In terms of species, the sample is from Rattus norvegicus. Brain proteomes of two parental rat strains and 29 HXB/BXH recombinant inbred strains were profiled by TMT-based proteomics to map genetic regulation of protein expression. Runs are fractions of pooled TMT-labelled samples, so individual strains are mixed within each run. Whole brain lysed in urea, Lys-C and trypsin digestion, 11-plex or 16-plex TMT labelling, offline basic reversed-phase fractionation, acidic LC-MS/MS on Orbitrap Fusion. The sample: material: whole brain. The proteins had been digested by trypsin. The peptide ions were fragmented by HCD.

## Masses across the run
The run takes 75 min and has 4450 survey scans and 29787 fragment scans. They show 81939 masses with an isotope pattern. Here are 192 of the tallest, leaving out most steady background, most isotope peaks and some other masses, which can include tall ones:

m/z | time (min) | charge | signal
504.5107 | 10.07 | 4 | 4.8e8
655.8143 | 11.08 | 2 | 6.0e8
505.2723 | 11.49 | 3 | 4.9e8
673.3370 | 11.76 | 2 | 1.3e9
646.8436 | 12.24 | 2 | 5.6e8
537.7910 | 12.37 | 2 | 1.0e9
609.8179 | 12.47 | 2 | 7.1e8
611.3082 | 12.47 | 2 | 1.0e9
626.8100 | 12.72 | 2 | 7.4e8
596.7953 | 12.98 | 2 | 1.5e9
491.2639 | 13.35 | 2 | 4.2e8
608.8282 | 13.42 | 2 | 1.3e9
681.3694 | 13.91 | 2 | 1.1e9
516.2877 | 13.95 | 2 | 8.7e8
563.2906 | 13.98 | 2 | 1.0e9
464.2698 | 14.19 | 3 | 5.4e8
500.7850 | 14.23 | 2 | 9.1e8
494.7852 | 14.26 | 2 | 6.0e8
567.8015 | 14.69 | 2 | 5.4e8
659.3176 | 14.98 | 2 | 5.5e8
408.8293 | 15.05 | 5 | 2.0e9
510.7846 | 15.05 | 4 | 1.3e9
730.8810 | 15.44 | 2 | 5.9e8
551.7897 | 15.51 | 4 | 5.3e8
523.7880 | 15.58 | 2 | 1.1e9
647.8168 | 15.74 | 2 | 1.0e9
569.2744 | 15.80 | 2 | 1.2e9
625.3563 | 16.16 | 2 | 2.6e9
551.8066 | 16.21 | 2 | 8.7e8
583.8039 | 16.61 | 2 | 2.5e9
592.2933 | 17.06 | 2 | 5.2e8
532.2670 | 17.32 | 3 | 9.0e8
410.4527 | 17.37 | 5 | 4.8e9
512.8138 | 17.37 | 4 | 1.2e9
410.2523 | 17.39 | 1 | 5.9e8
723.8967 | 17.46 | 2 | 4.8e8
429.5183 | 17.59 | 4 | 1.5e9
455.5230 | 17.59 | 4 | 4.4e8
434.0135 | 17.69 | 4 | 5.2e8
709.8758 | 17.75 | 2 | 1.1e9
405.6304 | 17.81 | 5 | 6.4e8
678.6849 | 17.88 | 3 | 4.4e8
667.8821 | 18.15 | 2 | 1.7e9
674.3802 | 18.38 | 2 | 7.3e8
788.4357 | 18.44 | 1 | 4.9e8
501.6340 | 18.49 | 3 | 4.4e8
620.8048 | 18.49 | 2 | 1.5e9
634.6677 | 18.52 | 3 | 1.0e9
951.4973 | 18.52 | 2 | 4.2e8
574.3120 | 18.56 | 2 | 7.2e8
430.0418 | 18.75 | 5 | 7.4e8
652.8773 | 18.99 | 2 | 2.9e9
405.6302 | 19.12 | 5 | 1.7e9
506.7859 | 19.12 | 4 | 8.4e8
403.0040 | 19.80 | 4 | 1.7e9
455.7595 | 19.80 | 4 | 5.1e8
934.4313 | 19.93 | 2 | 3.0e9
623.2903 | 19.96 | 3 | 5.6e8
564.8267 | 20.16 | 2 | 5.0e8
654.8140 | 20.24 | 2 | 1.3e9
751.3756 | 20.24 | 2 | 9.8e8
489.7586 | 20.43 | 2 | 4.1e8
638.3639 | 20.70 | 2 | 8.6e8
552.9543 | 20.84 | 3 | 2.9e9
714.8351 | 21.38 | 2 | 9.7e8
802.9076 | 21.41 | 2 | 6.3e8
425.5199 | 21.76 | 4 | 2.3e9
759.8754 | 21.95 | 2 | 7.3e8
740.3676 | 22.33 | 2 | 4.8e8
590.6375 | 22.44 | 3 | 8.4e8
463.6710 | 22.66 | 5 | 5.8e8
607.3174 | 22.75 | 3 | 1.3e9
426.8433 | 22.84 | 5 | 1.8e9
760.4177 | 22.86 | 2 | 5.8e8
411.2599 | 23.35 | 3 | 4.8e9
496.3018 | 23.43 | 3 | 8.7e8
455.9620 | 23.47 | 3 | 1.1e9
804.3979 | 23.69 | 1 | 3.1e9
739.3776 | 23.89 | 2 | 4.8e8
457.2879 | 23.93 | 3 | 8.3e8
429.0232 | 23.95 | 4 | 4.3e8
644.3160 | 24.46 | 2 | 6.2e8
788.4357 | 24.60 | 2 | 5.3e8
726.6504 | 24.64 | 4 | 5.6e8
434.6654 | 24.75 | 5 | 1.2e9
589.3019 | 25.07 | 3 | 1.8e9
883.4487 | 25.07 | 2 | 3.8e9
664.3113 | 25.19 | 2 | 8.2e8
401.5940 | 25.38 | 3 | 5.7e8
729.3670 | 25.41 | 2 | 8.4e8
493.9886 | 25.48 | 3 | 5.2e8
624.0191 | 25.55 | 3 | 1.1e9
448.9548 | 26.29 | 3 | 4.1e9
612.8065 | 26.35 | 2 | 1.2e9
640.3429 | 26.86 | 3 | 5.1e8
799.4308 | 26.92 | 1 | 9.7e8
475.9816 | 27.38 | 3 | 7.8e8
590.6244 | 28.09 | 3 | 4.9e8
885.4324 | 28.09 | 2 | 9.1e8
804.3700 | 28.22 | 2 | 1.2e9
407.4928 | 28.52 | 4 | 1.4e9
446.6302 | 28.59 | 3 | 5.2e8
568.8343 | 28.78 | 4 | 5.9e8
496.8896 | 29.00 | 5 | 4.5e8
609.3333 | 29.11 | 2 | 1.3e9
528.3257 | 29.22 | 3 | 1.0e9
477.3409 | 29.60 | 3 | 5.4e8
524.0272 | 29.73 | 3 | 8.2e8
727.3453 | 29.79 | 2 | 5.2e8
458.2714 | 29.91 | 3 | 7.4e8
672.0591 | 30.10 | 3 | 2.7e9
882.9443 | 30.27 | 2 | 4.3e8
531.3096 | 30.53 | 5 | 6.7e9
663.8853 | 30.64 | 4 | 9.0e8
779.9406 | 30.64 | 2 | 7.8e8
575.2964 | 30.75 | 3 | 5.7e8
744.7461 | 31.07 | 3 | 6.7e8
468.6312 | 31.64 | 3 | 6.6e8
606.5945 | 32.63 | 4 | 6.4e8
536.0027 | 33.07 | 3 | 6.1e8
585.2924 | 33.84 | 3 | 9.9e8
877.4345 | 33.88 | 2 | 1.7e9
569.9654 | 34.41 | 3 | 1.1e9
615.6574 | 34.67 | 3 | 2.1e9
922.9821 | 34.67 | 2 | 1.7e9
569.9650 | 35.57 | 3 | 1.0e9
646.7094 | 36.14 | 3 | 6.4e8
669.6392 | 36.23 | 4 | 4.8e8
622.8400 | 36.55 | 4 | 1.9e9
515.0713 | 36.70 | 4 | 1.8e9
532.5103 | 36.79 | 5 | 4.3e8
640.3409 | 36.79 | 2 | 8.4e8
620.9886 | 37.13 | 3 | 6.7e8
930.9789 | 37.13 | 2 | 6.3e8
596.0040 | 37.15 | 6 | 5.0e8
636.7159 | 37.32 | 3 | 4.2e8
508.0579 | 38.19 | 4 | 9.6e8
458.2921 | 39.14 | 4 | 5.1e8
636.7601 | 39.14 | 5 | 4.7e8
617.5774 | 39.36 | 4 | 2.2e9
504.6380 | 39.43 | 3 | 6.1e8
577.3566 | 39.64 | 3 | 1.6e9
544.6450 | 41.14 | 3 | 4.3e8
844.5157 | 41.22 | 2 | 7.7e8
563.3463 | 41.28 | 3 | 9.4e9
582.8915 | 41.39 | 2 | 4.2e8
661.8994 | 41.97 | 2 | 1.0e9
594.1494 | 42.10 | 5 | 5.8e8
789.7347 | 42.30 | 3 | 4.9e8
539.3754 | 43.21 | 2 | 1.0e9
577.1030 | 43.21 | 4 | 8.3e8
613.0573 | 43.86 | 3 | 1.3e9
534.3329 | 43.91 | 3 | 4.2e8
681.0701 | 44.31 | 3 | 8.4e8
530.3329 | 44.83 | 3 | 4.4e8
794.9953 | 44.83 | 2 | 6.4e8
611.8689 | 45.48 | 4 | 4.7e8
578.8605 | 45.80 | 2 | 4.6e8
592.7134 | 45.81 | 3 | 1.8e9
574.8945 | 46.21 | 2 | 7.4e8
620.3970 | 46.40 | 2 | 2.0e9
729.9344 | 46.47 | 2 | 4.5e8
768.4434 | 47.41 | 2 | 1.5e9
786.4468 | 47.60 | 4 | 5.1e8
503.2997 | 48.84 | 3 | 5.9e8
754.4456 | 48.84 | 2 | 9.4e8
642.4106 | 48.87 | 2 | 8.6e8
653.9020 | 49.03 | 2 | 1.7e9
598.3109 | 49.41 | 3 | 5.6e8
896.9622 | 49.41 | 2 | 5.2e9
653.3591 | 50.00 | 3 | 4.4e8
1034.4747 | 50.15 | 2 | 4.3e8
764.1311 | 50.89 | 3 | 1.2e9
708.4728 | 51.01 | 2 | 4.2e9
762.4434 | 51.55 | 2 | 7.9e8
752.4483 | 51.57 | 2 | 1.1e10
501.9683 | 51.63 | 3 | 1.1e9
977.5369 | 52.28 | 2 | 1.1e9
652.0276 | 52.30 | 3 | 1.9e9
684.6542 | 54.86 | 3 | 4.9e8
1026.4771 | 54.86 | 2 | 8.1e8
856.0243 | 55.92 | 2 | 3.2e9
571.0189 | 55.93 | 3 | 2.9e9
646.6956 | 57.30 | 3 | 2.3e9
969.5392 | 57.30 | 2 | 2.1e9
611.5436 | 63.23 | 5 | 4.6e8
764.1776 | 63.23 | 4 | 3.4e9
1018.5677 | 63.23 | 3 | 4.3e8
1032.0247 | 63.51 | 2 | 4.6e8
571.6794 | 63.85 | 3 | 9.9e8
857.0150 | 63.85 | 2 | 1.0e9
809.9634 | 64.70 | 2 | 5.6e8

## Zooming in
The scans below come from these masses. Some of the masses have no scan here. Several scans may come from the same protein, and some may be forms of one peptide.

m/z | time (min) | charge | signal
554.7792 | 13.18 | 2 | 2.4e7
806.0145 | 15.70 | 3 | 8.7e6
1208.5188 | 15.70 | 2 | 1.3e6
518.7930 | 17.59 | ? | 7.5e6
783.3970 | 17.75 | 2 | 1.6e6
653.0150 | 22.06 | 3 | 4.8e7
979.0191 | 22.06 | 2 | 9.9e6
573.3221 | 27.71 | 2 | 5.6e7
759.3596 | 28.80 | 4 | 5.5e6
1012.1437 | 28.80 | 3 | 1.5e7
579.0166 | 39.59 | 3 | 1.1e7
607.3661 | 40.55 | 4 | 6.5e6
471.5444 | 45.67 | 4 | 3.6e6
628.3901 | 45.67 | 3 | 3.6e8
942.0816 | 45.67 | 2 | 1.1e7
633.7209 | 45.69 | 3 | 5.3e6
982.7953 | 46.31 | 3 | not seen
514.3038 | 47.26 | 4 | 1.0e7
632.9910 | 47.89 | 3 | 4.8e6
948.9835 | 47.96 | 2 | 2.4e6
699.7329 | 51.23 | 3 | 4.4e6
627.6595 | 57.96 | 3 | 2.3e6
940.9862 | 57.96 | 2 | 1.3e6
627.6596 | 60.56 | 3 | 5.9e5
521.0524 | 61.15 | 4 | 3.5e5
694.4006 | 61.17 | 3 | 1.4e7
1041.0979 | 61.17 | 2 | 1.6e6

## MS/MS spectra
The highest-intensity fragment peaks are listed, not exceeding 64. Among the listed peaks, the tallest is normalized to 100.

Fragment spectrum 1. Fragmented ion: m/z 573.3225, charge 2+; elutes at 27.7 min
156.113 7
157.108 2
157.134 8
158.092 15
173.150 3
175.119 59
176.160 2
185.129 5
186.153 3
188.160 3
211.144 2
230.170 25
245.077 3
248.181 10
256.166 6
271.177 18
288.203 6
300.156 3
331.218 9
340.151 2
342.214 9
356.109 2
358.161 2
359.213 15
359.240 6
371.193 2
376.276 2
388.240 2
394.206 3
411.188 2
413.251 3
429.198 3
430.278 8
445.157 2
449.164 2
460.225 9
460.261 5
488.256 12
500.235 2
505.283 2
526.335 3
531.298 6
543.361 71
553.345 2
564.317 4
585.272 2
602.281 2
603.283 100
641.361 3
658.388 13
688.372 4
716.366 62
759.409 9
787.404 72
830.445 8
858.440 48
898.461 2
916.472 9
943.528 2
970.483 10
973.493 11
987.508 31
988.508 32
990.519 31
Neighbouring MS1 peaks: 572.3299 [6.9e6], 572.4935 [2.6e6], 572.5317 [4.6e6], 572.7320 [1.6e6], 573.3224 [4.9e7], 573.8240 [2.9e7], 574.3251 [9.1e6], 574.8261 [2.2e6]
Plausible peptides:
#1 (tmt)-EEDLAALR (confident)
Assignments: 157.108 y1-H2O, 157.134 internal LA-CO, 158.092 y1-NH3, 175.119 y1, 185.129 internal LA, 230.170 whole tag, 245.077 internal ED, 256.166 internal LAA, 271.177 y2-NH3, 288.203 y2, 300.156 internal DLA, 331.218 a1, 340.151 internal EDL-H2O, 342.214 y3-NH3, 358.161 internal EDL, 359.213 b1, 359.240 y3, 371.193 internal DLAA, 413.251 y4-NH3, 429.198 internal EDLA, 430.278 y4, 460.261 a2, 488.256 b2, 526.335 y5-NH3, 543.361 y5, 564.317 precursor-H2O 2+, 585.272 b3-H2O, 603.283 b3, 641.361 y6-NH3, 658.388 y6, 688.372 a4, 716.366 b4, 759.409 a5, 787.404 b5, 830.445 a6, 858.440 b6

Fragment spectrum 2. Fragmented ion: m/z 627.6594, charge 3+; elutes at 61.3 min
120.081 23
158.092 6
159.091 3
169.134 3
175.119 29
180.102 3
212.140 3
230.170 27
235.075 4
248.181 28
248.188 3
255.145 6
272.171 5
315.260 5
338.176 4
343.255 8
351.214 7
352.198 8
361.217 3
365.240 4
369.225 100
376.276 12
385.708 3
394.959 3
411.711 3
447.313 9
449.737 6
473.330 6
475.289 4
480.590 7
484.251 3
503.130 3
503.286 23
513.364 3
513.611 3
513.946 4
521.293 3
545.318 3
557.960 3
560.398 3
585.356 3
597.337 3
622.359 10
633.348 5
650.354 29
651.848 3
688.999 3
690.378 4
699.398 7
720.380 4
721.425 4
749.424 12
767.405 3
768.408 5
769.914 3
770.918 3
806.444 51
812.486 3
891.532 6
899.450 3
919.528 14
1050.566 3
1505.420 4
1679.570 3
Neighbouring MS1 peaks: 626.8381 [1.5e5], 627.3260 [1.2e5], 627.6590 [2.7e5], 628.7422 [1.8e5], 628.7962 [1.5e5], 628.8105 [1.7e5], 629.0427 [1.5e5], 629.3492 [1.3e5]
Plausible peptides:
#1 (tmt)-LC(cam)FVGLMSM(ox)IDPPR (probable)
#2 (tmt)-LC(cam)FVGLM(ox)SMIDPPR (unlikely)
Assignments under the best match: 120.081 F immonium, 158.092 y1-NH3, 175.119 y1, 230.170 whole tag, 235.075 internal SM(ox), 255.145 y2-NH3, 272.171 y2, 315.260 a1, 343.255 b1, 351.214 y3-H2O, 352.198 y3-NH3, 369.225 y3, 475.289 a2, 484.251 y4, 503.286 b2, 597.337 y5, 622.359 a3, 650.354 b3, 721.425 a4, 749.424 b4, 767.405 y7-CH4SO, 806.444 b5, 891.532 a6, 919.528 b6, 1050.566 b7

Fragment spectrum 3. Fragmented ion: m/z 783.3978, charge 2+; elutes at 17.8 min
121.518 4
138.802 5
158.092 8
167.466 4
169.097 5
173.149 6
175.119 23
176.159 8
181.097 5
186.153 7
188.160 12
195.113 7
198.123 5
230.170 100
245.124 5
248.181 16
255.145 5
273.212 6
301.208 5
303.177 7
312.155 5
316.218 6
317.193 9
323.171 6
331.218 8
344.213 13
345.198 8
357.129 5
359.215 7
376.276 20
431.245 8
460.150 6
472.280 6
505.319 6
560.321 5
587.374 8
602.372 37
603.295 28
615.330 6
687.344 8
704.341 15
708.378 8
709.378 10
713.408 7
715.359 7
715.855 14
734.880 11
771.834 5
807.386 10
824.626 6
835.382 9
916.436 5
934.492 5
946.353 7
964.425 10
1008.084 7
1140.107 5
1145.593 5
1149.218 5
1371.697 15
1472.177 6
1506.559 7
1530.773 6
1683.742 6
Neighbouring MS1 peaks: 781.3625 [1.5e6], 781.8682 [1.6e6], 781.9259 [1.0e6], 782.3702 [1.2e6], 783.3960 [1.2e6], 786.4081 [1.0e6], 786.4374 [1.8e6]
Plausible peptides:
#1 (tmt)-NSGDTMEPEK(tmt) (confident)
Assignments: 230.170 whole tag, 316.218 a1, 344.213 b1, 376.276 y1, 431.245 b2, 505.319 y2, 602.372 y3, 603.295 b4, 704.341 b5, 713.408 y4-H2O, 807.386 a6, 835.382 b6, 964.425 b7

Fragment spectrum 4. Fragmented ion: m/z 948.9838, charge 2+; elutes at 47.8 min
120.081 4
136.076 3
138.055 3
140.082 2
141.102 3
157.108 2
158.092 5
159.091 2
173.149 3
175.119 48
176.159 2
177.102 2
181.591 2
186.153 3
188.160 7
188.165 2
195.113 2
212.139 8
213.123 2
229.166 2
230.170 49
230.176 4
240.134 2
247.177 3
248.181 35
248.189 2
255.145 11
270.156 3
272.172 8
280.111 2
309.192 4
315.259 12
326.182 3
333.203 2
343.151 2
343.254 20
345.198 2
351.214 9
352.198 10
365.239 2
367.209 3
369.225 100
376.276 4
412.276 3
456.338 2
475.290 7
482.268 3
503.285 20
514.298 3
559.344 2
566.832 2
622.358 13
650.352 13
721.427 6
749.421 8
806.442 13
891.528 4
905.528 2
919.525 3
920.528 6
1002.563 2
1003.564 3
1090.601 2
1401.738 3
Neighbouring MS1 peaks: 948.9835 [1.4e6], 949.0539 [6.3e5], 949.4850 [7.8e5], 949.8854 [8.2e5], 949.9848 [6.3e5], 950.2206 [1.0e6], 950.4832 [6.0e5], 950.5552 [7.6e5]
Against scan 2, this peptide measures about 16.00 Da heavier. Shared peaks include scan 2's b2, b3, b4, b5, b6, y1, y2 and y3.
Plausible peptides:
#1 (tmt)-LC(cam)FVGLM(ox)SM(ox)IDPPR (confident)
Assignments: 120.081 F immonium, 157.108 y1-H2O, 158.092 y1-NH3, 175.119 y1, 195.113 internal PP, 230.170 whole tag, 255.145 y2-NH3, 272.172 y2, 315.259 a1, 343.254 b1, 351.214 y3-H2O, 352.198 y3-NH3, 369.225 y3, 475.290 a2, 503.285 b2, 622.358 a3, 650.352 b3, 721.427 a4, 749.421 b4, 806.442 b5, 891.528 a6, 919.525 b6, 1002.563 b7-CH4SO

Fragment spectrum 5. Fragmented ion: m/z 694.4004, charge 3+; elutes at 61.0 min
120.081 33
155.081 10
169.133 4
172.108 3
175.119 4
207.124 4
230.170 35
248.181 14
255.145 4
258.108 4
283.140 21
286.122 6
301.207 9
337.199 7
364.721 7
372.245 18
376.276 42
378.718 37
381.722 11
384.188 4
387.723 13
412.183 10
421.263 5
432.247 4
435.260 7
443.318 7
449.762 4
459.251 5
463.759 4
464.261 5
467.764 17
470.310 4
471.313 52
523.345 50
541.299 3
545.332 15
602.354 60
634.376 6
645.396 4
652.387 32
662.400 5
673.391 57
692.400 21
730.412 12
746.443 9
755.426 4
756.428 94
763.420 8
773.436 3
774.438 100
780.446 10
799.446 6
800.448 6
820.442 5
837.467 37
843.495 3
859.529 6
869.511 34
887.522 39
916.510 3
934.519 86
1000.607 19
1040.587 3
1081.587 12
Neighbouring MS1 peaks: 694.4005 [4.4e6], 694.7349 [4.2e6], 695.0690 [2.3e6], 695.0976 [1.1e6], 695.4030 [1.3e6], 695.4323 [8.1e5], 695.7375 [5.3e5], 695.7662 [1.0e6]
Plausible peptides:
#1 (tmt)-AAVMATLLFPGQEFK(tmt) (confident)
Assignments: 120.081 F immonium, 155.081 internal PG, 230.170 whole tag, 258.108 internal QE, 283.140 internal PGQ, 301.207 b1, 372.245 b2, 376.276 y1, 381.722 y4-H2O 2+, 412.183 internal PGQE, 443.318 a3, 459.251 y6-NH3 2+, 467.764 y6 2+, 471.313 b3, 523.345 y2, 541.299 y7 2+, 602.354 b4, 634.376 y3-H2O, 645.396 a5, 652.387 y3, 673.391 b5, 746.443 a6, 756.428 b6-H2O, 763.420 y4-NH3, 774.438 b6, 780.446 y4, 820.442 y5-NH3, 837.467 y5, 859.529 a7, 869.511 b7-H2O, 887.522 b7, 916.510 y6-H2O, 934.519 y6, 1000.607 b8, 1081.587 y7

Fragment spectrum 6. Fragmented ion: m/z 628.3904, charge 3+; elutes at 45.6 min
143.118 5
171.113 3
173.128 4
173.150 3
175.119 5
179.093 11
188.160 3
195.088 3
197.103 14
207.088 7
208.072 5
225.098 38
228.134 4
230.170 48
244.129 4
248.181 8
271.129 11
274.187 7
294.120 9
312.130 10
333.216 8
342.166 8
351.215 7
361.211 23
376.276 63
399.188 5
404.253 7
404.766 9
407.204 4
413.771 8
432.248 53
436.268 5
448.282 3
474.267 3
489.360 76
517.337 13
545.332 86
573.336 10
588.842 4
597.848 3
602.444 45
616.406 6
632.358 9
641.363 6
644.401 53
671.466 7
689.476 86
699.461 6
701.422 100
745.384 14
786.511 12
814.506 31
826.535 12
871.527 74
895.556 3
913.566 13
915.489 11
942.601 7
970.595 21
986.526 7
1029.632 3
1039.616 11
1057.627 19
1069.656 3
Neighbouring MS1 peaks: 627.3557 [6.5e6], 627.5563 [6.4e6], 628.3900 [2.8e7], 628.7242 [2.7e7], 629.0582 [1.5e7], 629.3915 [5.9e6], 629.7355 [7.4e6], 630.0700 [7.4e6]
Plausible peptides:
#1 (tmt)-MALVGLGVSHSILK(tmt) (confident)
Assignments: 143.118 internal GL-CO, 171.113 internal GL, 197.103 internal SH-CO, 207.088 internal SH-H2O, 225.098 internal SH, 228.134 internal GLG, 230.170 whole tag, 244.129 internal GVS, 294.120 internal SHS-H2O, 312.130 internal SHS, 333.216 a1, 361.211 b1, 376.276 y1, 404.253 a2, 404.766 y5-H2O 2+, 413.771 y5 2+, 432.248 b2, 448.282 y6-H2O 2+, 489.360 y2, 517.337 a3, 545.332 b3, 588.842 b10-H2O 2+, 597.848 b10 2+, 602.444 y3, 616.406 a4, 632.358 b11-H2O 2+, 641.363 b11 2+, 644.401 b4, 671.466 y4-H2O, 689.476 y4, 701.422 b5, 786.511 a6, 814.506 b6, 826.535 y5, 871.527 b7, 895.556 y6-H2O, 913.566 y6, 942.601 a8, 970.595 b8, 1029.632 a9, 1039.616 b9-H2O, 1057.627 b9, 1069.656 y8

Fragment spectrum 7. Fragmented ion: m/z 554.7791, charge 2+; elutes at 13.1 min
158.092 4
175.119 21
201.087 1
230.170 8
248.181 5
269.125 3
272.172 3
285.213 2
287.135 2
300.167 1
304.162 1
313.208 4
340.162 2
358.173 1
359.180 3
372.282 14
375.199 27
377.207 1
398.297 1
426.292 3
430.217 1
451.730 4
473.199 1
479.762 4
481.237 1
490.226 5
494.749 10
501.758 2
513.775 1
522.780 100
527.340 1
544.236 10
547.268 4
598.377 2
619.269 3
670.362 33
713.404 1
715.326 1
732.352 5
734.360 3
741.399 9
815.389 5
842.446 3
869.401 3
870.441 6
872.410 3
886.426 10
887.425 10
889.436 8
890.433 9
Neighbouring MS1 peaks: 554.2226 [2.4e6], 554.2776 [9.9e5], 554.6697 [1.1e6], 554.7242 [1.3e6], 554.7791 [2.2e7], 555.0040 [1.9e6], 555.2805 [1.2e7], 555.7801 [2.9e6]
Plausible peptides:
#1 (tmt)-M(ox)IEDAER (confident)
Assignments: 158.092 y1-NH3, 175.119 y1, 230.170 whole tag, 287.135 y2-NH3, 304.162 y2, 358.173 y3-NH3, 375.199 y3, 377.207 b1, 426.292 b2-CH4SO, 473.199 y4-NH3, 490.226 y4, 522.780 precursor-CH4SO 2+, 619.269 y5, 670.362 b4-CH4SO, 715.326 y6-NH3, 732.352 y6, 734.360 b4, 741.399 b5-CH4SO, 870.441 b6-CH4SO

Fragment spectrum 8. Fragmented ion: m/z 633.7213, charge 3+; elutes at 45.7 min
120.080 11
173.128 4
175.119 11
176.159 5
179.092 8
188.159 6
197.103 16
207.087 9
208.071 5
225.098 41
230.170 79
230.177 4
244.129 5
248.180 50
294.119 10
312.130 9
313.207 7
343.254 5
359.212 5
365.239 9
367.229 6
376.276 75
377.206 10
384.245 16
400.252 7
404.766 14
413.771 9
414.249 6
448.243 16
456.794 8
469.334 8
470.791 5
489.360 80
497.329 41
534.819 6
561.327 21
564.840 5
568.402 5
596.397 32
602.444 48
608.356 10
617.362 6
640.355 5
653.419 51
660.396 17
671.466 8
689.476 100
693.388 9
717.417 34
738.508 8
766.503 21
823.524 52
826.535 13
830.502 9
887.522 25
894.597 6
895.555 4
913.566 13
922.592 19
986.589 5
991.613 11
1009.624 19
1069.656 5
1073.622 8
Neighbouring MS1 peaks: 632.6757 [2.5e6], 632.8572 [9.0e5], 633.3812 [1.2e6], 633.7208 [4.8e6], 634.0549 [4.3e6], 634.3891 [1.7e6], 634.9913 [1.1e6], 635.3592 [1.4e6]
Compared with scan 6, the neutral mass is about 15.99 Da heavier. Recurring here: that scan's y1, y2, y3, y4, y5, y5 2+, y6 and y8. Shifted by that mass: that scan's b1 to 377.206, b2 to 448.243, b3 to 561.327, b4 to 660.396, b5 to 717.417.
Plausible peptides:
#1 (tmt)-M(ox)ALVGLGVSHSILK(tmt) (confident)
Assignments: 197.103 internal SH-CO, 207.087 internal SH-H2O, 225.098 internal SH, 230.170 whole tag, 244.129 internal GVS, 294.119 internal SHS-H2O, 312.130 internal SHS, 376.276 y1, 377.206 b1, 384.245 b2-CH4SO, 404.766 y5-H2O 2+, 413.771 y5 2+, 448.243 b2, 489.360 y2, 497.329 b3-CH4SO, 561.327 b3, 596.397 b4-CH4SO, 602.444 y3, 640.355 b11-H2O 2+, 653.419 b5-CH4SO, 660.396 b4, 671.466 y4-H2O, 689.476 y4, 717.417 b5, 766.503 b6-CH4SO, 823.524 b7-CH4SO, 826.535 y5, 830.502 b6, 887.522 b7, 895.555 y6-H2O, 913.566 y6, 922.592 b8-CH4SO, 986.589 b8, 1009.624 b9-CH4SO, 1069.656 y8, 1073.622 b9

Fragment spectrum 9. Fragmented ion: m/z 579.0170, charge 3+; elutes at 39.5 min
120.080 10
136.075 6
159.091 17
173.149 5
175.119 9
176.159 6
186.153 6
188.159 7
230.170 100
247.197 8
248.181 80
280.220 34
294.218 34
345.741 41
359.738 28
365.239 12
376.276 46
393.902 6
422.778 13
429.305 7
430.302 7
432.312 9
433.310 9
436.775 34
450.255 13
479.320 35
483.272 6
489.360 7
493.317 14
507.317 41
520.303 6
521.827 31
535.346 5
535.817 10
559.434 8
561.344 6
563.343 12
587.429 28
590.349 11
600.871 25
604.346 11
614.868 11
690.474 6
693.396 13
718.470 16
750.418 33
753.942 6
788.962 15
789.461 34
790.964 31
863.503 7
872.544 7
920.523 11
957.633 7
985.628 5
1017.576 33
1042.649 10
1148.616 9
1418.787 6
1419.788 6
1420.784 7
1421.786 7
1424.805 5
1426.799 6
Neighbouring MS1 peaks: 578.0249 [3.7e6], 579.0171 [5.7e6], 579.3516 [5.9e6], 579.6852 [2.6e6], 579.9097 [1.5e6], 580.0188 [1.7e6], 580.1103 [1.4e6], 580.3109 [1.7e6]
Plausible peptides:
#1 (tmt)-K(tmt)MPGLGWMK(tmt) (confident)
Assignments: 159.091 W immonium, 230.170 whole tag, 294.218 b1 2+, 359.738 b2 2+, 376.276 y1, 436.775 b4 2+, 493.317 b5 2+, 507.317 y2, 521.827 b6 2+, 559.434 a1, 587.429 b1, 614.868 b7 2+, 690.474 a2, 693.396 y3, 718.470 b2, 750.418 y4, 863.503 y5, 872.544 b4, 920.523 y6, 957.633 a5, 985.628 b5, 1017.576 y7, 1042.649 b6, 1148.616 y8

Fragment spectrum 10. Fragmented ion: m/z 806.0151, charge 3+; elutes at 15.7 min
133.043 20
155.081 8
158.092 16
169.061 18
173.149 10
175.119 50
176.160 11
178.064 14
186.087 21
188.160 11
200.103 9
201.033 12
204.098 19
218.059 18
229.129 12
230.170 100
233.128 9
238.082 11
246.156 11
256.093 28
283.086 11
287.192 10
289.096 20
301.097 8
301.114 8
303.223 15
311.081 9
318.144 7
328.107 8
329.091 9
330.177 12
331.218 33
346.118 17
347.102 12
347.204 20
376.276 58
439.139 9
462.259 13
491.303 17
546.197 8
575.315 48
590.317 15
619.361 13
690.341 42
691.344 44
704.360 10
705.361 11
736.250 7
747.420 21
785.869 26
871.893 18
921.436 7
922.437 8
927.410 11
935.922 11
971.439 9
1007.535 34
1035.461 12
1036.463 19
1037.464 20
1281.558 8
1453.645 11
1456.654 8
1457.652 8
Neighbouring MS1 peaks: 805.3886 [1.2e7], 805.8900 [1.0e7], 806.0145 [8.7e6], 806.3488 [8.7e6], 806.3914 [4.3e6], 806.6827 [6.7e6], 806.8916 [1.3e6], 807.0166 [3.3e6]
Plausible peptides:
#1 (ac)-SGC(cam)QAQGDC(cam)C(cam)SRPYGAQDK(tmt) (confident)
Assignments: 133.043 C(cam) immonium, 169.061 b2-H2O, 230.170 whole tag, 246.156 y2 2+, 301.114 internal QGD, 318.144 internal PYG, 329.091 b3-H2O, 346.118 internal GC(cam)Q, 347.102 b3, 376.276 y1, 491.303 y2, 546.197 b5, 619.361 y3, 747.420 y5, 785.869 y11 2+, 871.893 y13 2+, 927.410 y14-NH3 2+, 935.922 y14 2+, 971.439 y15 2+, 1007.535 y7, 1035.461 y16 2+

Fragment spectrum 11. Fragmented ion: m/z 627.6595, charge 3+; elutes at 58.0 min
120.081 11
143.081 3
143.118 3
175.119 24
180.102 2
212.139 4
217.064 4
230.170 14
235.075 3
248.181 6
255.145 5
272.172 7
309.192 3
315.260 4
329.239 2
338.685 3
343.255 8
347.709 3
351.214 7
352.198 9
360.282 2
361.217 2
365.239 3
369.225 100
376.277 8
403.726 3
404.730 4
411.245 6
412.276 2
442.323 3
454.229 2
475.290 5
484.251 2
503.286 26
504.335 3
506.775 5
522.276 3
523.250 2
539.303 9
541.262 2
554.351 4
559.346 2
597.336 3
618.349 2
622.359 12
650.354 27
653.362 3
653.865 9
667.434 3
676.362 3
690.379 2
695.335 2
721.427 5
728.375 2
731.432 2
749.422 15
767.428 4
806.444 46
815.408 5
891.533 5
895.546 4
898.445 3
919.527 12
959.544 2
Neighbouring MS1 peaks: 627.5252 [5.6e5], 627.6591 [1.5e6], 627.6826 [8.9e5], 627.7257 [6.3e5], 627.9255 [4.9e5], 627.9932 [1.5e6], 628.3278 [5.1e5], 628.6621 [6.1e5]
Same precursor as scan 2, but 3 min earlier. A modification may sit on another residue here, which would move the fragments between the two sites. Recurring here: that scan's b4, b5, b6, y1, y2, y3, y4 and y5.
Plausible peptides:
#1 (tmt)-LC(cam)FVGLM(ox)SMIDPPR (confident)
Assignments: 120.081 F immonium, 175.119 y1, 217.064 internal M(ox)S-H2O, 230.170 whole tag, 235.075 internal M(ox)S, 255.145 y2-NH3, 272.172 y2, 315.260 a1, 343.255 b1, 351.214 y3-H2O, 352.198 y3-NH3, 369.225 y3, 475.290 a2, 484.251 y4, 503.286 b2, 597.336 y5, 622.359 a3, 650.354 b3, 721.427 a4, 728.375 y6, 749.422 b4, 806.444 b5, 815.408 y7, 891.533 a6, 898.445 y8-CH4SO, 919.527 b6

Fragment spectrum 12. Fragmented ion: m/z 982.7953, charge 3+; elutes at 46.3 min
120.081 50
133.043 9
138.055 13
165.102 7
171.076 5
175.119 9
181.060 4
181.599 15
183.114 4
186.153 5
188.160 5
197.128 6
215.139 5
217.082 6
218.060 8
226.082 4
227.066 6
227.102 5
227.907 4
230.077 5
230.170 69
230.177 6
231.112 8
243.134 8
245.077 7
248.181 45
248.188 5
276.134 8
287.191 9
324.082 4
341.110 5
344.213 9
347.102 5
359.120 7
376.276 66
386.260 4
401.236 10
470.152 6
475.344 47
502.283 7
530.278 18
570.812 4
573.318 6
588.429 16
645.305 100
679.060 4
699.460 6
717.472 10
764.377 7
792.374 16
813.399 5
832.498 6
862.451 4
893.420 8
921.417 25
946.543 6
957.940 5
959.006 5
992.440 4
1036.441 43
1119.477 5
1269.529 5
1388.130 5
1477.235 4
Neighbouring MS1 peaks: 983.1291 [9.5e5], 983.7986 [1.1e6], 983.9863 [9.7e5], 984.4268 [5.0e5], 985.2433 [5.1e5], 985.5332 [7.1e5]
Plausible peptides:
#1 (tmt)-GGGEDFEDTC(cam)GELEFQNDEIVK(tmt) (confident)
Assignments: 120.081 F immonium, 133.043 C(cam) immonium, 215.139 internal EL-CO, 217.082 internal DT, 218.060 internal C(cam)G, 227.066 internal ED-H2O, 230.077 internal ND, 230.170 whole tag, 243.134 internal EL, 245.077 internal ED, 276.134 internal FQ, 287.191 b1, 341.110 internal NDE-H2O, 344.213 b2, 347.102 internal C(cam)GE, 359.120 internal NDE, 376.276 y1, 401.236 b3, 475.344 y2, 502.283 a4, 530.278 b4, 588.429 y3, 645.305 b5, 699.460 y4-H2O, 717.472 y4, 764.377 a6, 792.374 b6, 832.498 y5, 893.420 a7, 921.417 b7, 946.543 y6, 1036.441 b8, 1119.477 b9-H2O

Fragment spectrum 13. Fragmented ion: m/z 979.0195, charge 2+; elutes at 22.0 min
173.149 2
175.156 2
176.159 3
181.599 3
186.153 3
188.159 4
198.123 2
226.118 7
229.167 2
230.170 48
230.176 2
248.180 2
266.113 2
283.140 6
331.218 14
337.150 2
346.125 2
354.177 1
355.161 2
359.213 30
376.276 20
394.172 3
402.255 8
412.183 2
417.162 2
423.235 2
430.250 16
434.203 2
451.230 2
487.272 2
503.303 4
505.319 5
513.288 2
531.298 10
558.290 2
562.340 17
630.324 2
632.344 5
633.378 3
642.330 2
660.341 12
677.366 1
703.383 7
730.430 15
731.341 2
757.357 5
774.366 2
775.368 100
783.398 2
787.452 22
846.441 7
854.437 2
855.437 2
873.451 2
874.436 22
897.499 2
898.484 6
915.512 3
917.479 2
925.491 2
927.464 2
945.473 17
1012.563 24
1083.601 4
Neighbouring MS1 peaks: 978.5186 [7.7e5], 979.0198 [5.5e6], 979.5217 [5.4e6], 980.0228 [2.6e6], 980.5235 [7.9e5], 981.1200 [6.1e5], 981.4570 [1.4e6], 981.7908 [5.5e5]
Plausible peptides:
#1 (tmt)-EATEDVAPQGPAGEK(tmt) (confident)
Assignments: 198.123 internal PQ-CO, 226.118 internal PQ, 230.170 whole tag, 283.140 internal PQG, 331.218 a1, 346.125 internal TED, 354.177 internal APQG, 355.161 internal PAGE, 359.213 b1, 376.276 y1, 402.255 a2, 417.162 internal ATED, 430.250 b2, 451.230 internal PQGPA, 503.303 a3, 505.319 y2, 513.288 b3-H2O, 531.298 b3, 562.340 y3, 632.344 a4, 633.378 y4, 642.330 b4-H2O, 660.341 b4, 730.430 y5, 757.357 b5-H2O, 775.368 b5, 787.452 y6, 846.441 a6, 874.436 b6, 897.499 y7-H2O, 898.484 y7-NH3, 915.512 y7, 917.479 a7, 927.464 b7-H2O, 945.473 b7, 1012.563 y8, 1083.601 y9

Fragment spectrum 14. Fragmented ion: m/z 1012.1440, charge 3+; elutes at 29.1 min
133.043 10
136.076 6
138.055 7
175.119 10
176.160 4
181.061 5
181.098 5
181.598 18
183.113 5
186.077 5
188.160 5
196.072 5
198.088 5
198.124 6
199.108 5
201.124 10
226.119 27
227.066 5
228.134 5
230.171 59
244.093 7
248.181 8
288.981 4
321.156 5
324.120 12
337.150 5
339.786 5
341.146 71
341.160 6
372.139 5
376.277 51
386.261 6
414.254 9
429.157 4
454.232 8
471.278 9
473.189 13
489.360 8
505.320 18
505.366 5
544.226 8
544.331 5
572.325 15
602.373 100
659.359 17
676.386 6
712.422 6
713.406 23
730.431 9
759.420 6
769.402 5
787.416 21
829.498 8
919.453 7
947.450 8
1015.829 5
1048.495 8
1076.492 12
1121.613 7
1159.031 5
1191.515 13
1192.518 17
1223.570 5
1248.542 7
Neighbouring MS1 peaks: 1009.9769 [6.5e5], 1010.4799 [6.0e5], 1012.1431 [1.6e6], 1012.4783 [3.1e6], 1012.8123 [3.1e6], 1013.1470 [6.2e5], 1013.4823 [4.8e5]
Plausible peptides:
#1 (tmt)-PSGTSQC(cam)EDGSAGC(cam)PQDLEVQPEK(tmt) (confident)
Assignments: 133.043 C(cam) immonium, 198.124 internal PQ-CO, 226.119 internal PQ, 228.134 internal VQ, 230.171 whole tag, 244.093 internal QD, 341.146 internal PQD, 376.277 y1, 386.261 a2, 414.254 b2, 454.232 internal PQDL, 471.278 b3, 505.320 y2, 544.331 a4, 572.325 b4, 602.373 y3, 659.359 b5, 712.422 y4-H2O, 713.406 y4-NH3, 730.431 y4, 759.420 a6, 769.402 b6-H2O, 787.416 b6, 829.498 y5, 919.453 a7, 947.450 b7, 1048.495 a8, 1076.492 b8, 1191.515 b9, 1192.518 b9 iso1, 1248.542 b10

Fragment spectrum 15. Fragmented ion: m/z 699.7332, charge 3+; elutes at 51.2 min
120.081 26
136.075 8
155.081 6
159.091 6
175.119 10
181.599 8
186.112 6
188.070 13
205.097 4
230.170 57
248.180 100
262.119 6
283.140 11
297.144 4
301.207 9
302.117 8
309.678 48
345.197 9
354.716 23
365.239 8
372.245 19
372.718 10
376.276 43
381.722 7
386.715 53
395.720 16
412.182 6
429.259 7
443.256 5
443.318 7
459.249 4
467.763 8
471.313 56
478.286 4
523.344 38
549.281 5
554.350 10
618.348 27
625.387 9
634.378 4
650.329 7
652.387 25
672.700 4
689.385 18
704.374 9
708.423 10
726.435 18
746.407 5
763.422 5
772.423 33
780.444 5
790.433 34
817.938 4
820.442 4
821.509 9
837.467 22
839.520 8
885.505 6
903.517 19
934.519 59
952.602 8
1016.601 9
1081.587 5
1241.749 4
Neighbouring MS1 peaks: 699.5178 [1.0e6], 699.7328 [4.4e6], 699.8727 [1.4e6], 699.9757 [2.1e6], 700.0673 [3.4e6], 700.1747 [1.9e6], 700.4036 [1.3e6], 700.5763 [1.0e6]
Against scan 5, the neutral mass is about 16.00 Da heavier. The peaks in common include that scan's y1, y2, y3, y4, y5, y6, y6 2+ and y7. Shifted by that mass: that scan's b4 to 618.348, b5 to 689.385, b6 to 790.433, b7 to 903.517, b8 to 1016.601.
Plausible peptides:
#1 (tmt)-AAVM(ox)ATLLFPGQEFK(tmt) (confident)
Assignments: 120.081 F immonium, 155.081 internal PG, 230.170 whole tag, 283.140 internal PGQ, 301.207 b1, 372.245 b2, 376.276 y1, 381.722 y4-H2O 2+, 412.182 internal PGQE, 443.318 a3, 459.249 y6-NH3 2+, 467.763 y6 2+, 471.313 b3, 523.344 y2, 554.350 b4-CH4SO, 618.348 b4, 625.387 b5-CH4SO, 634.378 y3-H2O, 652.387 y3, 689.385 b5, 726.435 b6-CH4SO, 763.422 y4-NH3, 772.423 b6-H2O, 780.444 y4, 790.433 b6, 820.442 y5-NH3, 837.467 y5, 839.520 b7-CH4SO, 885.505 b7-H2O, 903.517 b7, 934.519 y6, 952.602 b8-CH4SO, 1016.601 b8, 1081.587 y7

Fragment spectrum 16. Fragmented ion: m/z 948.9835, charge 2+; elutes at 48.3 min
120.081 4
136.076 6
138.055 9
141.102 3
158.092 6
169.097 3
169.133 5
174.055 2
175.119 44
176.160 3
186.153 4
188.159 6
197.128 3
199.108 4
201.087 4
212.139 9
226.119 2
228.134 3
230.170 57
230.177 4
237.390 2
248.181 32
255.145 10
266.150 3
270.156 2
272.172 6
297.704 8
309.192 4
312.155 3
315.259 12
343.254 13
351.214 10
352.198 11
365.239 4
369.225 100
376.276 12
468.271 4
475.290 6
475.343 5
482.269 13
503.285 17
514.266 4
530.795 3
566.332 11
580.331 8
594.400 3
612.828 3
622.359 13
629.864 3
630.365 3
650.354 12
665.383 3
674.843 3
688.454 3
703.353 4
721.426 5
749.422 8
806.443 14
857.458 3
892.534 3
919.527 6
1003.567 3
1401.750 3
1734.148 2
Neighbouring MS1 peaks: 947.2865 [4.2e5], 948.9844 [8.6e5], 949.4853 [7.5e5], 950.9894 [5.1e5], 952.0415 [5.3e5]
The same precursor as scan 4 and at about the same time. The peaks in common include scan 4's b2, b3, b4, b5, b6, y1, y2 and y3.
Plausible peptides:
#1 (tmt)-LC(cam)FVGLM(ox)SM(ox)IDPPR (confident)
Assignments: 120.081 F immonium, 158.092 y1-NH3, 175.119 y1, 230.170 whole tag, 255.145 y2-NH3, 272.172 y2, 315.259 a1, 343.254 b1, 351.214 y3-H2O, 352.198 y3-NH3, 369.225 y3, 475.290 a2, 503.285 b2, 622.359 a3, 650.354 b3, 721.426 a4, 749.422 b4, 806.443 b5, 919.527 b6

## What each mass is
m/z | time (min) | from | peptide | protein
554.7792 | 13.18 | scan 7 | (tmt)-M(ox)IEDAER | Cbs
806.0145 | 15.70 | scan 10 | (ac)-SGC(cam)QAQGDC(cam)C(cam)SRPYGAQDK(tmt) | Apip
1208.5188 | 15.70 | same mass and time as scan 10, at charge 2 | (ac)-SGC(cam)QAQGDC(cam)C(cam)SRPYGAQDK(tmt) | Apip
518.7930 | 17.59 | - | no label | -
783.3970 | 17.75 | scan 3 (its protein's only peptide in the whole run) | (tmt)-NSGDTMEPEK(tmt) | Dnaaf5 (rests on one peptide)
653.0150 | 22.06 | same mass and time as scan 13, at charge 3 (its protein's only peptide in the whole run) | (tmt)-EATEDVAPQGPAGEK(tmt) | Amph (rests on one peptide)
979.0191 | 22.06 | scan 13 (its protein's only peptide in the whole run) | (tmt)-EATEDVAPQGPAGEK(tmt) | Amph (rests on one peptide)
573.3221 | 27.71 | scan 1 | (tmt)-EEDLAALR | Opa1
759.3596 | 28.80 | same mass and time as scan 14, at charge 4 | (tmt)-PSGTSQC(cam)EDGSAGC(cam)PQDLEVQPEK(tmt) | Cbs
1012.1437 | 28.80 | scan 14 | (tmt)-PSGTSQC(cam)EDGSAGC(cam)PQDLEVQPEK(tmt) | Cbs
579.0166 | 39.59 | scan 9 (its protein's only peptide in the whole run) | (tmt)-K(tmt)MPGLGWMK(tmt) | Prune2 (rests on one peptide)
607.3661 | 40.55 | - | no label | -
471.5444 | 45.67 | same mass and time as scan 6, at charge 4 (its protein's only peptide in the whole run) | (tmt)-MALVGLGVSHSILK(tmt) | Uqcrc2 (rests on one peptide)
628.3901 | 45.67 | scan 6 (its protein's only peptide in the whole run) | (tmt)-MALVGLGVSHSILK(tmt) | Uqcrc2 (rests on one peptide)
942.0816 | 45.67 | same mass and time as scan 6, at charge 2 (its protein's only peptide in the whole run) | (tmt)-MALVGLGVSHSILK(tmt) | Uqcrc2 (rests on one peptide)
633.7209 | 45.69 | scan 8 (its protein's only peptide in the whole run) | (tmt)-M(ox)ALVGLGVSHSILK(tmt) | Uqcrc2 (rests on one peptide)
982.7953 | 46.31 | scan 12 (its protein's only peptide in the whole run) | (tmt)-GGGEDFEDTC(cam)GELEFQNDEIVK(tmt) | Slc8a1 (rests on one peptide)
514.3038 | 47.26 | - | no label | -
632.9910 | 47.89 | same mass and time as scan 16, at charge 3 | (tmt)-LC(cam)FVGLM(ox)SM(ox)IDPPR | Atp1a3 (or a close relative)
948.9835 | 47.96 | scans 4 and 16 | (tmt)-LC(cam)FVGLM(ox)SM(ox)IDPPR | Atp1a3 (or a close relative)
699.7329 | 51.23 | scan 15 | (tmt)-AAVM(ox)ATLLFPGQEFK(tmt) | Apip
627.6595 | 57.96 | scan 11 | (tmt)-LC(cam)FVGLM(ox)SMIDPPR | Atp1a3 (or a close relative)
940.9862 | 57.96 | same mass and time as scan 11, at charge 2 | (tmt)-LC(cam)FVGLM(ox)SMIDPPR | Atp1a3 (or a close relative)
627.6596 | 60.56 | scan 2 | (tmt)-LC(cam)FVGLMSM(ox)IDPPR (site uncertain) | Atp1a3 (or a close relative)
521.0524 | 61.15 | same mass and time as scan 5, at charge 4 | (tmt)-AAVMATLLFPGQEFK(tmt) | Apip
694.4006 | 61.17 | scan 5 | (tmt)-AAVMATLLFPGQEFK(tmt) | Apip
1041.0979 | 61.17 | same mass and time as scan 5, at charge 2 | (tmt)-AAVMATLLFPGQEFK(tmt) | Apip

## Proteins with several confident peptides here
- Scans 5, 10 and 15: 2 peptides of Methylthioribulose-1-phosphate dehydratase (Apip, D3ZUI1). These scans cover residues 2-20 and 119-133 of its 241 residues.
- Scans 7 and 14: 2 peptides of Cystathionine beta-synthase (Cbs, P32232). These scans cover residues 2-25 and 123-129 of its 561 residues.